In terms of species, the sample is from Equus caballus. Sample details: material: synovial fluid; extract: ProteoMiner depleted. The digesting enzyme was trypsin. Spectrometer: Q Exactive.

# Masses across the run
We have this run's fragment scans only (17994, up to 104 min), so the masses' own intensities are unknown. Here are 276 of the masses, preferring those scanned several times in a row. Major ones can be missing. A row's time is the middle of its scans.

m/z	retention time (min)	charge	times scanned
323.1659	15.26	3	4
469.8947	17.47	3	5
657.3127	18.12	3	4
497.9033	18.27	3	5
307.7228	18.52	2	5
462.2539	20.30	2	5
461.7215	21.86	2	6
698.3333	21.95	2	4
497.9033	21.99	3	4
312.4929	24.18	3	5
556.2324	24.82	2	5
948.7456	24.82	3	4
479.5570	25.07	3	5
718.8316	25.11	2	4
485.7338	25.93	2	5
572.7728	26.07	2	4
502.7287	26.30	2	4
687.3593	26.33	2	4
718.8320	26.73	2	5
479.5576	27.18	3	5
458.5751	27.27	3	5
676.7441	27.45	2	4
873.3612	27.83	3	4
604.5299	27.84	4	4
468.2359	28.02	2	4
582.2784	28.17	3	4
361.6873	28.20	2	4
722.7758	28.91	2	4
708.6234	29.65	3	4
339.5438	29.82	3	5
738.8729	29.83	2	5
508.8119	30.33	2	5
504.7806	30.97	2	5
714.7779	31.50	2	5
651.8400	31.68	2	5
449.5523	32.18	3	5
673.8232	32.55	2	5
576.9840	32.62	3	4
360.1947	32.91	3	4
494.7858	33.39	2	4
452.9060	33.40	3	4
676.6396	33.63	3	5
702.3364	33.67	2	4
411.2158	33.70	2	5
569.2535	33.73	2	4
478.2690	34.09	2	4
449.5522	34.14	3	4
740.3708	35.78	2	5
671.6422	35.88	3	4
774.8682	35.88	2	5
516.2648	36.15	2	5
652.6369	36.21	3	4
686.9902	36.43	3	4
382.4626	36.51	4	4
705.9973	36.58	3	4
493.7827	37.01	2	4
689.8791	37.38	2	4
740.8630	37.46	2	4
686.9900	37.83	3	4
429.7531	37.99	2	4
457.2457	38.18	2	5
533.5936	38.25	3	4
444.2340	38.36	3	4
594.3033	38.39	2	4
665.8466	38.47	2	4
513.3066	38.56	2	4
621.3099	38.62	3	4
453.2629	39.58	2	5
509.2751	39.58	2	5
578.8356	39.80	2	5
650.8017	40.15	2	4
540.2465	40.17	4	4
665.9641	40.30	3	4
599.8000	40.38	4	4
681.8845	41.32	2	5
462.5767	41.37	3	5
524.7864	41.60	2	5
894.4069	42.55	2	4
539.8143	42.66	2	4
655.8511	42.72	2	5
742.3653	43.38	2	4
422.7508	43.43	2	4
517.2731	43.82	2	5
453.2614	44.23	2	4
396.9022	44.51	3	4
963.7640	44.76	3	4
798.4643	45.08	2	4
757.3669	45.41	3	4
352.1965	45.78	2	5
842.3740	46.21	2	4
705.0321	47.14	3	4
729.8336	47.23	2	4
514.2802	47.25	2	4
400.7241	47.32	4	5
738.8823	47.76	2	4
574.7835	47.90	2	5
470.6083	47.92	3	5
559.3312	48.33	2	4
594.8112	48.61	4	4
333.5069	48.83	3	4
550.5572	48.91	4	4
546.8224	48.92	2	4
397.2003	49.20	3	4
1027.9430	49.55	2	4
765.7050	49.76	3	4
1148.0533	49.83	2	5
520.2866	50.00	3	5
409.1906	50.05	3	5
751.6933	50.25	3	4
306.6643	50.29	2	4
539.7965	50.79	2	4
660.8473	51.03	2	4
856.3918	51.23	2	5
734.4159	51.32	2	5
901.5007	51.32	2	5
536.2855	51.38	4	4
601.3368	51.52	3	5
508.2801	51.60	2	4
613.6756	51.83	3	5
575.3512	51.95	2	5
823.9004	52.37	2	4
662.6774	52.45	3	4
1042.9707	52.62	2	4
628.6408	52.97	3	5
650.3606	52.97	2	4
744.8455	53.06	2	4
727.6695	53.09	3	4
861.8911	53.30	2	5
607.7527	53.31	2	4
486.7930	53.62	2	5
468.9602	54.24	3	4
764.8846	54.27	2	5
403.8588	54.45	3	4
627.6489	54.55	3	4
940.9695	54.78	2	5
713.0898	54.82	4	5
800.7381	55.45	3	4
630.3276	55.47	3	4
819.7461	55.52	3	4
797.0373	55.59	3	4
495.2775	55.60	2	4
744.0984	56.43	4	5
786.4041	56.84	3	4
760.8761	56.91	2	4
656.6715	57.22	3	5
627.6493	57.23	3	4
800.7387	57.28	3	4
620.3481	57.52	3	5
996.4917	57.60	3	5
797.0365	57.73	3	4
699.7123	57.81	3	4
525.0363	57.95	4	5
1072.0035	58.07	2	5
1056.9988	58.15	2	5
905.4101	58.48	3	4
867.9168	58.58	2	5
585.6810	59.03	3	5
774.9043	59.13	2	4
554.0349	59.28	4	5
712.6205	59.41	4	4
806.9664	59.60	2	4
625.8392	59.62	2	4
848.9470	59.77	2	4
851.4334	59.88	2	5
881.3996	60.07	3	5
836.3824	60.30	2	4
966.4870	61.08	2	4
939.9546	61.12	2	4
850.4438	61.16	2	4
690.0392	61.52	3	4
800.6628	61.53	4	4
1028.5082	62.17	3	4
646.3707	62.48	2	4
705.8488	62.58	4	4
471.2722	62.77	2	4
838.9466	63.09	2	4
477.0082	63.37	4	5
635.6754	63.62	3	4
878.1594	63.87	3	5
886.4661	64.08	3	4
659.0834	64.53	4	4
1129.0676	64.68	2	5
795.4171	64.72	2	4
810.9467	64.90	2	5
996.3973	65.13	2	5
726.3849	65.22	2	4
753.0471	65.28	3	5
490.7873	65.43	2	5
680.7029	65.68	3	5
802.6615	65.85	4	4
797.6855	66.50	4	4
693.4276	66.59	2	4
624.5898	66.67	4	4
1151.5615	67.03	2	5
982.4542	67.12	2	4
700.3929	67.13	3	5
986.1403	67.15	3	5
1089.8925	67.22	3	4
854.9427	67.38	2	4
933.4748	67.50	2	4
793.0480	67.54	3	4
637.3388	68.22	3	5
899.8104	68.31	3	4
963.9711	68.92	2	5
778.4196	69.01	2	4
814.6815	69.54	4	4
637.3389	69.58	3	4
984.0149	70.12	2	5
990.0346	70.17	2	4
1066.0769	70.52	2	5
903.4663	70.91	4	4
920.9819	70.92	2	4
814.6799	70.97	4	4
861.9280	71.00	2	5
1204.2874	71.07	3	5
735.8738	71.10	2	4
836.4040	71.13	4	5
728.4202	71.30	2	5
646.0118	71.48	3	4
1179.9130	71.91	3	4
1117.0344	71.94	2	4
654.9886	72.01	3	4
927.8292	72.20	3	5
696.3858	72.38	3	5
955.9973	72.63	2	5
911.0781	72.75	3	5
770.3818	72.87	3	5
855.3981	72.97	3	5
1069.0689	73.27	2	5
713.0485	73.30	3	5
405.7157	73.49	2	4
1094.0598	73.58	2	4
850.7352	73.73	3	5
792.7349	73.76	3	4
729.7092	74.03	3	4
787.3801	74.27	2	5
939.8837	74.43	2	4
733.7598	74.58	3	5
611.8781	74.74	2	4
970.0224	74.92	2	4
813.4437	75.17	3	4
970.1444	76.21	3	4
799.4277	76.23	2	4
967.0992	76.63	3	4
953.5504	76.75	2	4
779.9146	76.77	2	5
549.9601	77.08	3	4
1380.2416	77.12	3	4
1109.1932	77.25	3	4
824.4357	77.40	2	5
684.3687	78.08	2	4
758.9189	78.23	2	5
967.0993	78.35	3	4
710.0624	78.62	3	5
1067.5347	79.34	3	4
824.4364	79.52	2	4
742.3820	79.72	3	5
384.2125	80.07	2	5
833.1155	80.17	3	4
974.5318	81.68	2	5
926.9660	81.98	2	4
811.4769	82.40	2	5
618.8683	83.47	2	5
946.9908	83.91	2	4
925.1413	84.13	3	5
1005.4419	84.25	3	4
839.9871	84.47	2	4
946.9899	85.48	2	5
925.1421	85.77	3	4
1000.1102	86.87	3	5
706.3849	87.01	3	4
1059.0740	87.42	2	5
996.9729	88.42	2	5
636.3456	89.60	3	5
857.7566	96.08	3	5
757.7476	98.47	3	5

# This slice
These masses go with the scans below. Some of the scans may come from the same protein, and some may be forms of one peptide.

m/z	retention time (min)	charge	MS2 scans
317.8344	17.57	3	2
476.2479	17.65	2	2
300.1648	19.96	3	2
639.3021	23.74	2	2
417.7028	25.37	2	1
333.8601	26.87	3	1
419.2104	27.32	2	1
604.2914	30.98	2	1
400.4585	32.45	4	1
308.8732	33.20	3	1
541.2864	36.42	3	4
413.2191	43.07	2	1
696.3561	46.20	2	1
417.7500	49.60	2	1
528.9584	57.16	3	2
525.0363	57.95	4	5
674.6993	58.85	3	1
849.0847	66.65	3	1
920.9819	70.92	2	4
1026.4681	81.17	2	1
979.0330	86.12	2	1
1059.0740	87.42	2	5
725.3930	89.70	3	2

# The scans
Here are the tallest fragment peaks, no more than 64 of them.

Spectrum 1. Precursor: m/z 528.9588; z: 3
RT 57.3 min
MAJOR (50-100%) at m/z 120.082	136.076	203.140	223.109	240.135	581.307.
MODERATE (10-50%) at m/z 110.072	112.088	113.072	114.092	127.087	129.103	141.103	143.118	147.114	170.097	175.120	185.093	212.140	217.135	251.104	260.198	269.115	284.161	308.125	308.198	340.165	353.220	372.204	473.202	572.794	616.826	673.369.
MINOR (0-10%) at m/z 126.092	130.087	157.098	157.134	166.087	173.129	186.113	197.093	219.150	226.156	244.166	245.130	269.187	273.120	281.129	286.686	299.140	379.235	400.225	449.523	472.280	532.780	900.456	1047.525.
Proposed peptides:
1) (+26)-VNLAPFSEELRQR | leaning
From: Apolipoprotein A-I (APOA1, A0A9L0RR06), if the peptide is right
Peak annotations:
- b2-NH3, 223.109
- y9++, 581.307
- b2, 240.135
- Imm-F, 120.082
- y10++, 616.826
- y1, 175.120
- a2, 212.140
- internal-PF-CO, 217.135
- y11++, 673.369
- y9-NH3++, 572.794
- b3, 353.220
- Imm-R-NH3, 112.088
- y8++, 532.780
- y4++, 286.686
- y7-NH3, 900.456
- internal-PF, 245.130
- y8-NH3, 1047.525
- b1, 126.092

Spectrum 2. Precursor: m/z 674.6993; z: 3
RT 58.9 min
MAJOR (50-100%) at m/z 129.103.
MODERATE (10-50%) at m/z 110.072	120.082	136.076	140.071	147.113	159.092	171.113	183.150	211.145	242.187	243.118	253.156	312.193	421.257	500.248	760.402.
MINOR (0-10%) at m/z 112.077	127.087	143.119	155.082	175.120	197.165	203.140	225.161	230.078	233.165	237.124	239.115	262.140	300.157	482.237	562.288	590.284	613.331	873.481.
Proposed peptides:
1) KIPITYDNGFLFIHTDK | fairly confident
From: Complement C5 (C5, A0A9L0RMF3)
Peak annotations:
- y1-H2O, 129.103
- Imm-F, 120.082
- Imm-H, 110.072
- Imm-Y, 136.076
- y4, 500.248
- y6, 760.402
- b2, 242.187
- internal-PIT, 312.193
- y1, 147.113
- b2-NH3, 225.161
- internal-PITYD, 590.284
- y4-H2O, 482.237
- y5, 613.331
- y7, 873.481
- y2, 262.140

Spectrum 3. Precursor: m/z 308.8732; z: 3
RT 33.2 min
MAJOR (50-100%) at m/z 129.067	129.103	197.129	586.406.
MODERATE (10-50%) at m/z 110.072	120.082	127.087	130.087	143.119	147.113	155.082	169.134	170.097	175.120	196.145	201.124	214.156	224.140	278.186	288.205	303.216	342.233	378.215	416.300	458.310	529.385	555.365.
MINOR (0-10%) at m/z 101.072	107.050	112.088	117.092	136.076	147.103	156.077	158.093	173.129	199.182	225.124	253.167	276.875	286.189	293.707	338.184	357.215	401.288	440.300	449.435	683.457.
Proposed peptides:
1) QIPGLIRK | confident
From: Extracellular matrix protein 1 (ECM1, F6QYS3)
Peak annotations:
- y5, 586.406
- y1-H2O, 129.103
- y3, 416.300
- b2-H2O, 224.140
- y6++, 342.233
- y1, 147.113
- y1-NH3, 130.087
- a2, 214.156
- b4-H2O, 378.215
- y4, 529.385
- y2, 303.216
- y6, 683.457
- a1, 101.072
- b2-NH3, 225.124
- y5++, 293.707
- Imm-R-NH3, 112.088
- internal-GLIR, 440.300
- y2-NH3, 286.189

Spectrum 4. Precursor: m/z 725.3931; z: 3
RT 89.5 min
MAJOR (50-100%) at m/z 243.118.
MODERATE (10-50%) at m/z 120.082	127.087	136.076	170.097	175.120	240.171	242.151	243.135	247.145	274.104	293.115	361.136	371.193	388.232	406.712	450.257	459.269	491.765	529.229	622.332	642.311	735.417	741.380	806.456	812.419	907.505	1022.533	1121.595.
Proposed peptides:
1) (cam)-TDSPALVALGAVDTALYAVGGR | leaning
2) TD(cam)SPALVALGAVDTALYAVGGR | doubtful
The site of the modification is ambiguous.
From: C4a anaphylatoxin (LOC100059239, A0A9L0R7H5), if the peptide is right
Peak annotations, assuming the first:
- Imm-Y, 136.076
- y10, 1022.533
- b6, 642.311
- b5, 529.229
- y8, 806.456
- y6, 622.332
- y11, 1121.595
- y7, 735.417
- b3, 361.136
- b8, 812.419
- b2, 274.104
- y5, 459.269
- y1, 175.120
- internal-ALG, 242.151
- y4, 388.232
- y9, 907.505
- b7, 741.380

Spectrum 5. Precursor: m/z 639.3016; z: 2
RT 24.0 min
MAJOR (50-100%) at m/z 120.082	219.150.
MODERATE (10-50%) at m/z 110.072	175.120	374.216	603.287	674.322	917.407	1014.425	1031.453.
Proposed peptides:
1) VFNGGEANDAQR | confident
From: Procollagen C-endopeptidase enhancer 2 (PCOLCE2, A0A5F5PKQ8)
Peak annotations:
- Imm-F, 120.082
- a2, 219.150
- y10, 1031.453
- y3, 374.216
- y9, 917.407
- y6, 674.322
- y1, 175.120
- y10-NH3, 1014.425
- y5, 603.287

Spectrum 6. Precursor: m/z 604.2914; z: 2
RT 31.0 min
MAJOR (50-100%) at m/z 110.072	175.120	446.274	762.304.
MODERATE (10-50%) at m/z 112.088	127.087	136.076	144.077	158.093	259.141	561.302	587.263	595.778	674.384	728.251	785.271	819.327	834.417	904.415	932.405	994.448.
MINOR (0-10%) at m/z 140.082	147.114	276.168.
Proposed peptides:
1) (cam)-RC(cam)C(cam)LDGLTR | fairly confident
From: C4a anaphylatoxin (LOC100059239, A0A9L0R7H5)
Peak annotations:
- y4, 446.274
- y1, 175.120
- b5, 762.304
- b6, 819.327
- y1-NH3, 158.093
- y2-NH3, 259.141
- a7, 904.415
- y8, 994.448
- prec-NH3++, 595.778
- Imm-R-NH3, 112.088
- y7, 834.417
- b7, 932.405
- y5, 561.302
- y6, 674.384
- y2, 276.168

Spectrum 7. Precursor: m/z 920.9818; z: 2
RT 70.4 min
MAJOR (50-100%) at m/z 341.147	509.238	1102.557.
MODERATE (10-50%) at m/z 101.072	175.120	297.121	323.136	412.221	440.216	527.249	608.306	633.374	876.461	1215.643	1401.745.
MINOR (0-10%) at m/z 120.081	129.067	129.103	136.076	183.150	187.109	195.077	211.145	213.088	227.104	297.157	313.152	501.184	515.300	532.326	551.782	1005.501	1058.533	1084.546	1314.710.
Proposed peptides:
1) (pyro)-QTQVSVLPEGGETPLFR | confident
From: Gelsolin (GSN, Q28372)
Peak annotations:
- y10, 1102.557
- b3, 341.147
- b5-H2O, 509.238
- b3-H2O, 323.136
- b4, 440.216
- y11, 1215.643
- a4, 412.221
- y8, 876.461
- b5, 527.249
- b6-H2O, 608.306
- y1, 175.120
- Imm-Q, 101.072
- y5, 633.374
- y13, 1401.745
- y4, 532.326
- internal-VS, 187.109
- y12, 1314.710
- y4-NH3, 515.300
- y10++, 551.782
- y10-H2O, 1084.546
- y9, 1005.501
- internal-PE, 227.104
- b2, 213.088
- b2-H2O, 195.077
- a3, 313.152
- internal-LP-CO, 183.150
- internal-LP, 211.145
- Imm-F, 120.081

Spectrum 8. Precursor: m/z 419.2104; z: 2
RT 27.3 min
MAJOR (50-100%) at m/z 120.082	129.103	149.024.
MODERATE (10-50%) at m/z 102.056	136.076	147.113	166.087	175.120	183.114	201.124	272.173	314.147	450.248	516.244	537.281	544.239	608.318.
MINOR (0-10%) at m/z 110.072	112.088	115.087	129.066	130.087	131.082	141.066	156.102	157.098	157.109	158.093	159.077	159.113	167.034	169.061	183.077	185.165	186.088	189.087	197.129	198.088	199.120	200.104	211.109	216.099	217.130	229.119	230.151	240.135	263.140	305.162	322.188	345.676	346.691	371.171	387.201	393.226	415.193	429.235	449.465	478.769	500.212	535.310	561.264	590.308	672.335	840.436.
Proposed peptides:
1) QGQTEKF | tentative
From: Phosphodiesterase (PDE4D, A0A5F5PZW9), if the peptide is right
Peak annotations:
- Imm-F, 120.082
- b5, 544.239
- a5, 516.244
- y1, 166.087
- Imm-E, 102.056
- b3, 314.147
- b4, 415.193
- a2, 158.093
- b2, 186.088
- b6, 672.335
- a4, 387.201
- b2-NH3, 169.061

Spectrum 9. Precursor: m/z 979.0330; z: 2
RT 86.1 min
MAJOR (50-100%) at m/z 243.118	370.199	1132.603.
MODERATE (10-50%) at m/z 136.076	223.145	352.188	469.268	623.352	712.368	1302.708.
Proposed peptides:
1) (+26)-ITEVWGIPSPIDTVFTR | tentative
From: SMB domain-containing protein (F6VTD3), if the peptide is right
Peak annotations:
- y10, 1132.603
- b3, 370.199
- b4, 469.268
- b3-H2O, 352.188
- b6, 712.368
- b2-H2O, 223.145
- y12, 1302.708
- y5, 623.352

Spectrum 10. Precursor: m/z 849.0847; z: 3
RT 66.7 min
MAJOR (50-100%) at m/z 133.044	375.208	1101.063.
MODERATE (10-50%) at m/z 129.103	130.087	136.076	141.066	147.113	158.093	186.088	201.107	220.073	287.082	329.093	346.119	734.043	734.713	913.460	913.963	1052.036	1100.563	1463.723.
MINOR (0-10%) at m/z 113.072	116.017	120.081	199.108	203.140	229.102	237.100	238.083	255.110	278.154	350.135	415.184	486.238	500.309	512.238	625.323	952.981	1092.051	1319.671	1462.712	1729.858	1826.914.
Proposed peptides:
1) NAC(cam)PPTSELLGSPDRLFWEPMK | fairly confident
From: Glutathione peroxidase (GPX3, A0A9L0SW24)
Peak annotations:
- Imm-C(cam), 133.044
- y19++ isotope, 1101.063
- y3, 375.208
- y19++, 1100.563
- b3, 346.119
- a2, 158.093
- y1, 147.113
- b2, 186.088
- y18++, 1052.036
- y1-H2O, 129.103
- b3-NH3, 329.093
- internal-PM-CO, 201.107
- y1-NH3, 130.087
- y19+++, 734.043
- y12 isotope, 1463.723
- internal-PPTSE, 512.238
- y2, 278.154
- y12, 1462.712
- internal-PM, 229.102
- y16++, 952.981
- Imm-F, 120.081
- y4-H2O, 486.238
- internal-PTSE, 415.184
- y19-NH3++, 1092.051
- internal-PT, 199.108
- internal-PPTSEL, 625.323

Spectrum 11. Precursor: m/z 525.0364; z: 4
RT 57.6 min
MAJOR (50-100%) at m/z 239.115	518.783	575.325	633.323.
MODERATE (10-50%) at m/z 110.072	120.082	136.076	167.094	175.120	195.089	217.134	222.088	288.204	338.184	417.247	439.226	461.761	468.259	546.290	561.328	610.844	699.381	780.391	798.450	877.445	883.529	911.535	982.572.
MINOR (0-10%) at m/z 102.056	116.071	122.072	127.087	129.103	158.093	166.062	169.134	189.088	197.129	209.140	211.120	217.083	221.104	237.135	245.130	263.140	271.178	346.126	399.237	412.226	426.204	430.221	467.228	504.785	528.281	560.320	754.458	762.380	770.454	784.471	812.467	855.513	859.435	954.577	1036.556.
Proposed peptides:
1) THVESLRVNLAPFSEELR | confident
From: Apolipoprotein A-I (APOA1, A0A9L0RR06)
Peak annotations:
- b2, 239.115
- b9++, 518.783
- y5, 633.323
- b10++, 575.325
- y7, 877.445
- y2, 288.204
- y6, 780.391
- b3, 338.184
- y1, 175.120
- internal-PF-CO, 217.134
- Imm-H, 110.072
- b11++, 610.844
- y3, 417.247
- y4, 546.290
- Imm-F, 120.082
- y7++, 439.226
- b8++, 461.761
- internal-PF, 245.130
- b9, 1036.556
- y1-NH3, 158.093
- a2, 211.120
- internal-SEE, 346.126
- b7++, 412.226
- Imm-E, 102.056
- internal-ES, 217.083
- internal-ES-CO, 189.088
- y6-H2O, 762.380
- y2-NH3, 271.178
- y7-H2O, 859.435
- b2-H2O, 221.104
- y4-H2O, 528.281
- y7-H2O++, 430.221
- internal-HV-CO, 209.140
- y3-H2O, 399.237
- b4, 467.228
- internal-HV, 237.135

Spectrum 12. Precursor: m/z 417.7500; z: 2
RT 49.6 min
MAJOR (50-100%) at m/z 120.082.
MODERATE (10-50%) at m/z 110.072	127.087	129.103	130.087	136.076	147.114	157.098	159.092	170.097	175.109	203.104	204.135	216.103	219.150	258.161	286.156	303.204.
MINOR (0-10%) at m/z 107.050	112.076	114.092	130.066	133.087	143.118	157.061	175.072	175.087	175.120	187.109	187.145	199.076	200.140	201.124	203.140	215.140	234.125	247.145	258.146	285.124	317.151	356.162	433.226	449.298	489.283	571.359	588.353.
Proposed peptides:
1) VFVWVGK | confident
From: Gelsolin (GSN, Q28372)
Peak annotations:
- Imm-F, 120.082
- y1-H2O, 129.103
- y1-NH3, 130.087
- a2, 219.150
- y1, 147.114
- y3, 303.204
- y2, 204.135
- internal-VW, 286.156
- Imm-W, 159.092
- internal-VW-CO, 258.161
- internal-VG, 157.098
- b2, 247.145
- y4, 489.283
- y5, 588.353
- internal-FVW, 433.226
- y2-NH3, 187.109

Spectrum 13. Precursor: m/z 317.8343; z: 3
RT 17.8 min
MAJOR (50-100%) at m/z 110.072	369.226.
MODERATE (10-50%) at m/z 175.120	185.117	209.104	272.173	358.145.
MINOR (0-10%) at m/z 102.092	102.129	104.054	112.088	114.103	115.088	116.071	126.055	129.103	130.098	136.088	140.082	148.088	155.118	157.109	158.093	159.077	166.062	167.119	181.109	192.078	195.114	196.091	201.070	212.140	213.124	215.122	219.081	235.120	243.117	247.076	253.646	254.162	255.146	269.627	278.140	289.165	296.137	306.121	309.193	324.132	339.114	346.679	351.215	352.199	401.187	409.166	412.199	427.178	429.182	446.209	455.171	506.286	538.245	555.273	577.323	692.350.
Proposed peptides:
1) KMDAHPPR | confident
From: Gelsolin (GSN, Q28372)
Peak annotations:
- Imm-H, 110.072
- y3, 369.226
- y1, 175.120
- y2, 272.173
- internal-AH, 209.104
- y3++, 185.117
- b3-NH3, 358.145
- internal-AH-CO, 181.109
- y3-NH3, 352.199
- Imm-M, 104.054
- y4++, 253.646
- y2-NH3, 255.146
- y3-H2O, 351.215
- internal-MD, 247.076
- y6, 692.350
- b4-NH3, 429.182
- internal-PP-CO, 167.119
- y5, 577.323
- y4, 506.286
- internal-DAH, 324.132
- y1-NH3, 158.093
- y7++, 412.199
- y6++, 346.679
- Imm-R-NH3, 112.088
- y2-H2O, 254.162
- y5++, 289.165
- internal-PP, 195.114
- internal-MD-CO, 219.081
- internal-MDAH, 455.171
- b2-NH3, 243.117
- y1-H2O, 157.109
- b4, 446.209
- internal-HP, 235.120

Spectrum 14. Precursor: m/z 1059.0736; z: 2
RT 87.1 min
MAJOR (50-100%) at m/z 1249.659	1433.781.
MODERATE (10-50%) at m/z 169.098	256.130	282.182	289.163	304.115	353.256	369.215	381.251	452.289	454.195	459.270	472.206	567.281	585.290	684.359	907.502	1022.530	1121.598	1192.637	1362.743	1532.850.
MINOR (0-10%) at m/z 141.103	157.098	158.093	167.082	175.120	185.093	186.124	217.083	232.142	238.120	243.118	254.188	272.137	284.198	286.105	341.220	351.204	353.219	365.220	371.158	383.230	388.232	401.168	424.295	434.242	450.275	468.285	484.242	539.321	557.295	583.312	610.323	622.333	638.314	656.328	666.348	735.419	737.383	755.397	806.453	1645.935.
Proposed peptides:
1) TDSPALVALGAVDTALYAVGGR | confident
From: C4a anaphylatoxin (LOC100059239, A0A9L0R7H5)
Peak annotations:
- y13, 1249.659
- y15, 1433.781
- y9, 907.502
- y14, 1362.743
- internal-PAL, 282.182
- internal-PA, 169.098
- y16, 1532.850
- y12, 1192.637
- y10, 1022.530
- y3, 289.163
- y11, 1121.598
- internal-SPA, 256.130
- b5, 472.206
- b6-H2O, 567.281
- b6, 585.290
- b5-H2O, 454.195
- y5, 459.270
- b7, 684.359
- internal-PALV, 381.251
- internal-SPAL, 369.215
- internal-PALVA, 452.289
- b3, 304.115
- b2, 217.083
- y6, 622.333
- b8, 755.397
- b7-H2O, 666.348
- internal-PA-CO, 141.103
- y4, 388.232
- internal-DSPA, 371.158
- y1, 175.120
- internal-SP, 185.093
- a6, 557.295
- b8-H2O, 737.383
- internal-SP-H2O, 167.082
- y8, 806.453
- internal-SPA-H2O, 238.120
- y17, 1645.935
- y2, 232.142
- internal-VALG, 341.220
- b4, 401.168
- b3-H2O, 286.105
- y7, 735.419
- y1-NH3, 158.093
- internal-VG, 157.098
- y3-NH3, 272.137
- internal-ALV, 284.198

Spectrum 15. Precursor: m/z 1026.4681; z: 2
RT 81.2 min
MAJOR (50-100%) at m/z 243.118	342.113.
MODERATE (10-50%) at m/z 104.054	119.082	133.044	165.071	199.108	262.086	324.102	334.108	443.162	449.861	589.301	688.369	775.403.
Proposed peptides:
1) PTLYNVSLVMSDMASTC(cam)Y | fairly confident
From: Ig mu chain C region (IGHM, A0A9L0S925)
Peak annotations:
- y2, 342.113
- Imm-C(cam), 133.044
- Imm-M, 104.054
- internal-MSD, 334.108
- y2-H2O, 324.102
- b6, 688.369
- internal-TC(cam), 262.086
- b5, 589.301
- b7, 775.403
- b2, 199.108
- y3, 443.162

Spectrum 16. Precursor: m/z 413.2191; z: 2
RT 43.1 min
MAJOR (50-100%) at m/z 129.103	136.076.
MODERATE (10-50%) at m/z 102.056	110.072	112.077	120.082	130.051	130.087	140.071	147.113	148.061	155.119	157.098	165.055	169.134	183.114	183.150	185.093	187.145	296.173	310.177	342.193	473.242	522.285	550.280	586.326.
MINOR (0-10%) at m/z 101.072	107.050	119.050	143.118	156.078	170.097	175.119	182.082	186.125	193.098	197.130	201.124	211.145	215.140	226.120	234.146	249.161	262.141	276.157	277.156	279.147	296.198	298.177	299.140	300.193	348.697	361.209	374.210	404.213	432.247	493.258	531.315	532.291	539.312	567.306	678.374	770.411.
Proposed peptides: no confident match

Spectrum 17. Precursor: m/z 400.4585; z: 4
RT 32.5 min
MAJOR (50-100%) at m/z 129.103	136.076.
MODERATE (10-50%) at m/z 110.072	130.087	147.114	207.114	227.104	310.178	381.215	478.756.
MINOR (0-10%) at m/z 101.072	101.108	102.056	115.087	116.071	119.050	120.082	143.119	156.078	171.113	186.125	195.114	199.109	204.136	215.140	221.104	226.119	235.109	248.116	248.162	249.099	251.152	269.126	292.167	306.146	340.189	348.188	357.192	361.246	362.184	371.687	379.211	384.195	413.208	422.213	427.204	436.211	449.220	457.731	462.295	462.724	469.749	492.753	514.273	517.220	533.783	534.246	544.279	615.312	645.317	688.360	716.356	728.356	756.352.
Proposed peptides:
1) ERAC(cam)KPEIAYAYK | confident
From: Complement C5 (C5, A0A9L0RMF3)
Peak annotations:
- Imm-Y, 136.076
- y1-H2O, 129.103
- y1, 147.114
- y1-NH3, 130.087
- y2, 310.178
- internal-AY-CO, 207.114
- y3, 381.215
- internal-PE, 227.104
- b5, 645.317
- internal-AY, 235.109
- internal-PE-CO, 199.109
- y4, 544.279
- b4, 517.220
- b7++, 436.211
- a1, 102.056
- y2-H2O, 292.167
- b7-H2O++, 427.204
- Imm-K, 101.108
- b8++, 492.753
- b6++, 371.687
- y5, 615.312
- b2-NH3, 269.126
- internal-AYA, 306.146
- internal-PEI, 340.189
- b3, 357.192

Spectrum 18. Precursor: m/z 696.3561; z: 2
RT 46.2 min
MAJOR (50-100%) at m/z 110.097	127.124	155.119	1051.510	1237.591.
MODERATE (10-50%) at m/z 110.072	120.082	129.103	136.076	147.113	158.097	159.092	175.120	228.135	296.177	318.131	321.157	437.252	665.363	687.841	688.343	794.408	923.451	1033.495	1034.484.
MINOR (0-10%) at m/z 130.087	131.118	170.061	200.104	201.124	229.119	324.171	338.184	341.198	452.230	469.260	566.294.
Proposed peptides:
1) (+26)-KWQEEVEVYR | fairly confident
From: Apolipoprotein A-I (APOA1, A0A9L0RR06)
Peak annotations:
- b1, 155.119
- y8, 1051.510
- a1, 127.124
- y9, 1237.591
- prec-NH3++ isotope, 688.343
- y7, 923.451
- y1, 175.120
- prec-NH3++, 687.841
- Imm-Y, 136.076
- y6, 794.408
- y3, 437.252
- y8-NH3, 1034.484
- y5, 665.363
- y8-H2O, 1033.495
- y2-NH3, 321.157
- Imm-W, 159.092
- y4, 566.294
- b2, 341.198
- b3-NH3, 452.230
- y2, 338.184
- b3, 469.260
- internal-EV, 229.119
- b2-NH3, 324.171
- internal-EV-CO, 201.124

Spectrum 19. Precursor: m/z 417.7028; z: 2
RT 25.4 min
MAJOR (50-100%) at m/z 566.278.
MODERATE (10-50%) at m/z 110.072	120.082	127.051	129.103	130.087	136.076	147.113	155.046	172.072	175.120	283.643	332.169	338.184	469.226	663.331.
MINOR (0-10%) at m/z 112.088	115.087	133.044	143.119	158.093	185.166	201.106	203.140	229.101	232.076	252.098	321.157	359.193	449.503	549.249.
Proposed peptides:
1) GNPPMYR | confident
From: Complement C5 (C5, A0A9L0RMF3)
Peak annotations:
- y4, 566.278
- y5++, 332.169
- y5, 663.331
- y4++, 283.643
- b2-NH3, 155.046
- y1, 175.120
- Imm-Y, 136.076
- y3, 469.226
- b2, 172.072
- y2, 338.184
- internal-PM, 229.101
- y4-NH3, 549.249
- y1-NH3, 158.093
- internal-PM-CO, 201.106
- y2-NH3, 321.157
- b3-NH3, 252.098
- Imm-R-NH3, 112.088

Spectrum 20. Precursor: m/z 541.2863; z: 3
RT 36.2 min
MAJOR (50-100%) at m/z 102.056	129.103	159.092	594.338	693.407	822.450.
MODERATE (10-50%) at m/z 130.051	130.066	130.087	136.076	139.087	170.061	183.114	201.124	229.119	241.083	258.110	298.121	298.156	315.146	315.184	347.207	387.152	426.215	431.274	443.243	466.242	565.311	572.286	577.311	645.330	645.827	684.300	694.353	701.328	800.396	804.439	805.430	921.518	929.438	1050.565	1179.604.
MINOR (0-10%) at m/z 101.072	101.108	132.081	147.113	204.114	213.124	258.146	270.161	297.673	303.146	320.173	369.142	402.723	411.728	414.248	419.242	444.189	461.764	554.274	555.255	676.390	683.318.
Proposed peptides:
1) KWQEEVEVYRQK | confident
From: Apolipoprotein A-I (APOA1, A0A9L0RR06)
Peak annotations:
- Imm-E, 102.056
- y1-H2O, 129.103
- y4, 594.338
- y5, 693.407
- y6, 822.450
- Imm-W, 159.092
- b5, 701.328
- Imm-Y, 136.076
- y7, 921.518
- y3, 431.274
- b2-NH3, 298.156
- b4, 572.286
- y4-NH3, 577.311
- y6-H2O, 804.439
- internal-EV-CO, 201.124
- internal-QEE, 387.152
- b6, 800.396
- y9, 1179.604
- y10-NH3++, 645.827
- internal-WQ, 315.146
- internal-EV, 229.119
- y10-H2O++, 645.330
- y6-NH3, 805.430
- b5-NH3, 684.300
- y5++, 347.207
- b3-NH3, 426.215
- internal-QE, 258.110
- b2, 315.184
- y1-NH3, 130.087
- b7, 929.438
- b3, 443.243
- y8, 1050.565
- a1, 101.108
- y2-NH3, 258.146
- y3-NH3, 414.248
- b4-NH3, 555.255
- y1, 147.113
- y4++, 297.673
- y6-H2O++, 402.723
- internal-YR, 320.173
- internal-VYR, 419.242
- b5-H2O, 683.318
- internal-QEE-H2O, 369.142
- b4-H2O, 554.274
- internal-WQE, 444.189
- Imm-Q, 101.072
- y6++, 411.728

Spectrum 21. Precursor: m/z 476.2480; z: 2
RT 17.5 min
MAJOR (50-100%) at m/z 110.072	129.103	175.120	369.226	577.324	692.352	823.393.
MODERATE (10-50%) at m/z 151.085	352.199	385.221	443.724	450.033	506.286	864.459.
The same neutral mass as scan 13, at another charge and at about the same time. Recurring here: that scan's y1, y3, y4, y5 and y6.
Proposed peptides:
1) KMDAHPPR | confident
From: Gelsolin (GSN, Q28372)
Peak annotations:
- y3, 369.226
- y5, 577.324
- y6, 692.352
- y7, 823.393
- Imm-H, 110.072
- y1, 175.120
- y3-NH3, 352.199
- y4, 506.286

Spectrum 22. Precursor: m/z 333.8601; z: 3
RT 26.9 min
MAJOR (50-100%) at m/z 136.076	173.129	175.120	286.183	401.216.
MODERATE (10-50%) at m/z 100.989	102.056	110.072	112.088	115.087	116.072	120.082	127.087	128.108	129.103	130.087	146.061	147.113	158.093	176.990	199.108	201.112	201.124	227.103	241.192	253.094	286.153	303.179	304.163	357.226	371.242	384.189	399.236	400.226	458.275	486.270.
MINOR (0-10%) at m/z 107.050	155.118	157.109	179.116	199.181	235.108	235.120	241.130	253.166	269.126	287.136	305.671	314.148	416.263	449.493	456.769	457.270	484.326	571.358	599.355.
Proposed peptides:
1) SLRELPER | confident
From: Complement C8 alpha chain (C8A, A0A5F5PQS3)
Peak annotations:
- y1, 175.120
- y3, 401.216
- a2, 173.129
- y2, 304.163
- b4, 486.270
- b3, 357.226
- y3++, 201.112
- a4, 458.275
- y3-NH3, 384.189
- Imm-R-NH3, 112.088
- y6++, 400.226
- internal-PE, 227.103
- y2-H2O, 286.153
- b2, 201.124
- y1-NH3, 158.093
- Imm-E, 102.056
- internal-LRE, 399.236
- internal-PE-CO, 199.108
- y1-H2O, 157.109
- a5, 571.358
- y7++, 456.769
- y2-NH3, 287.136
- b5, 599.355
- b3++, 179.116

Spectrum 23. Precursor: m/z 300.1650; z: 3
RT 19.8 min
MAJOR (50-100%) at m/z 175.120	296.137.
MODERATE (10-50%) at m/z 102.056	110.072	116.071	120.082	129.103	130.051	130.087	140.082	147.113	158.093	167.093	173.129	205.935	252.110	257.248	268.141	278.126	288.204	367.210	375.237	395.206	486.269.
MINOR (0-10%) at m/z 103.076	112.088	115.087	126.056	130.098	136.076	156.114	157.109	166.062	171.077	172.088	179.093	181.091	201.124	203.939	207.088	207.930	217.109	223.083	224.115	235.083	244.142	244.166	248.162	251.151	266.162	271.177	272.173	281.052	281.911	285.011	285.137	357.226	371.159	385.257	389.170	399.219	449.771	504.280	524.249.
Proposed peptides:
1) TH(cam)VESLR | leaning
2) (cam)-THVESLR | doubtful
The site of the modification is ambiguous.
From: Apolipoprotein A-I (APOA1, A0A9L0RR06)
Peak annotations, assuming the first:
- b2, 296.137
- y1, 175.120
- Imm-H, 110.072
- y3, 375.237
- Imm-E, 102.056
- a2, 268.141
- y2, 288.204
- internal-SL-CO, 173.129
- y4-H2O, 486.269
- y1-NH3, 158.093
- b3, 395.206
- a3, 367.210
- b2-H2O, 278.126
- internal-SL, 201.124
- y2-NH3, 271.177
- Imm-R-NH3, 112.088
- y6++, 399.219
- b4, 524.249
- y3-H2O, 357.226
- y4, 504.280
- y1-H2O, 157.109

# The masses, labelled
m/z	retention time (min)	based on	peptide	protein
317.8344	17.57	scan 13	KMDAHPPR	GSN
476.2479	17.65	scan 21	KMDAHPPR	GSN
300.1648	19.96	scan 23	TH(cam)VESLR (site uncertain)	APOA1
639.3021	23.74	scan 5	VFNGGEANDAQR	PCOLCE2
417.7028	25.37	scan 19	GNPPMYR	Complement C5 (A0A9L0RMF3)
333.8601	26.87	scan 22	SLRELPER	C8A
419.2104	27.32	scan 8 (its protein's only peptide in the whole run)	QGQTEKF (uncertain)	PDE4D, if the peptide is right (rests on one peptide)
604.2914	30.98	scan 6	(cam)-RC(cam)C(cam)LDGLTR	C4a anaphylatoxin (A0A9L0R7H5)
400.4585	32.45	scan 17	ERAC(cam)KPEIAYAYK	Complement C5 (A0A9L0RMF3)
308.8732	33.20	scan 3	QIPGLIRK	ECM1
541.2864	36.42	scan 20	KWQEEVEVYRQK	APOA1
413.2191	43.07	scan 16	not assigned	-
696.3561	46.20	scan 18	(+26)-KWQEEVEVYR	APOA1
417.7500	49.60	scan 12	VFVWVGK	GSN
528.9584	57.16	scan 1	(+26)-VNLAPFSEELRQR (uncertain)	APOA1, if the peptide is right
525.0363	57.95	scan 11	THVESLRVNLAPFSEELR	APOA1
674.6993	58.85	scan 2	KIPITYDNGFLFIHTDK	Complement C5 (A0A9L0RMF3)
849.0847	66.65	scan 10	NAC(cam)PPTSELLGSPDRLFWEPMK	GPX3
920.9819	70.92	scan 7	(pyro)-QTQVSVLPEGGETPLFR	GSN
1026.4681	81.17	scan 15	PTLYNVSLVMSDMASTC(cam)Y	IGHM
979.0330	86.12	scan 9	(+26)-ITEVWGIPSPIDTVFTR (only a guess)	SMB domain-containing protein (F6VTD3), if the peptide is right
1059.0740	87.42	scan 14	TDSPALVALGAVDTALYAVGGR	C4a anaphylatoxin (A0A9L0R7H5)
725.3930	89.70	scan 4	(cam)-TDSPALVALGAVDTALYAVGGR (uncertain)	C4a anaphylatoxin (A0A9L0R7H5), if the peptide is right

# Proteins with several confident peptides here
- Scans 2, 17 and 19: 3 peptides of Complement C5 (C5, A0A9L0RMF3). These scans cover residues 116-132, 1220-1226 and 1550-1562 of its 1679 residues.
- Scans 6 and 14: 2 peptides of C4a anaphylatoxin (LOC100059239, A0A9L0R7H5). These scans cover residues 593-614 and 701-709 of its 1744 residues. Scan 4 may belong here too.
- Scans 7, 12, 13 and 21: 3 peptides of Gelsolin (GSN, Q28372). These scans cover residues 323-339, 610-617 and 656-662 of its 731 residues.
- Scans 11, 18, 20 and 23: 4 peptides of Apolipoprotein A-I (APOA1, A0A9L0RR06). These scans cover residues 130-141 and 162-179 of its 251 residues. Scan 1 may belong here too.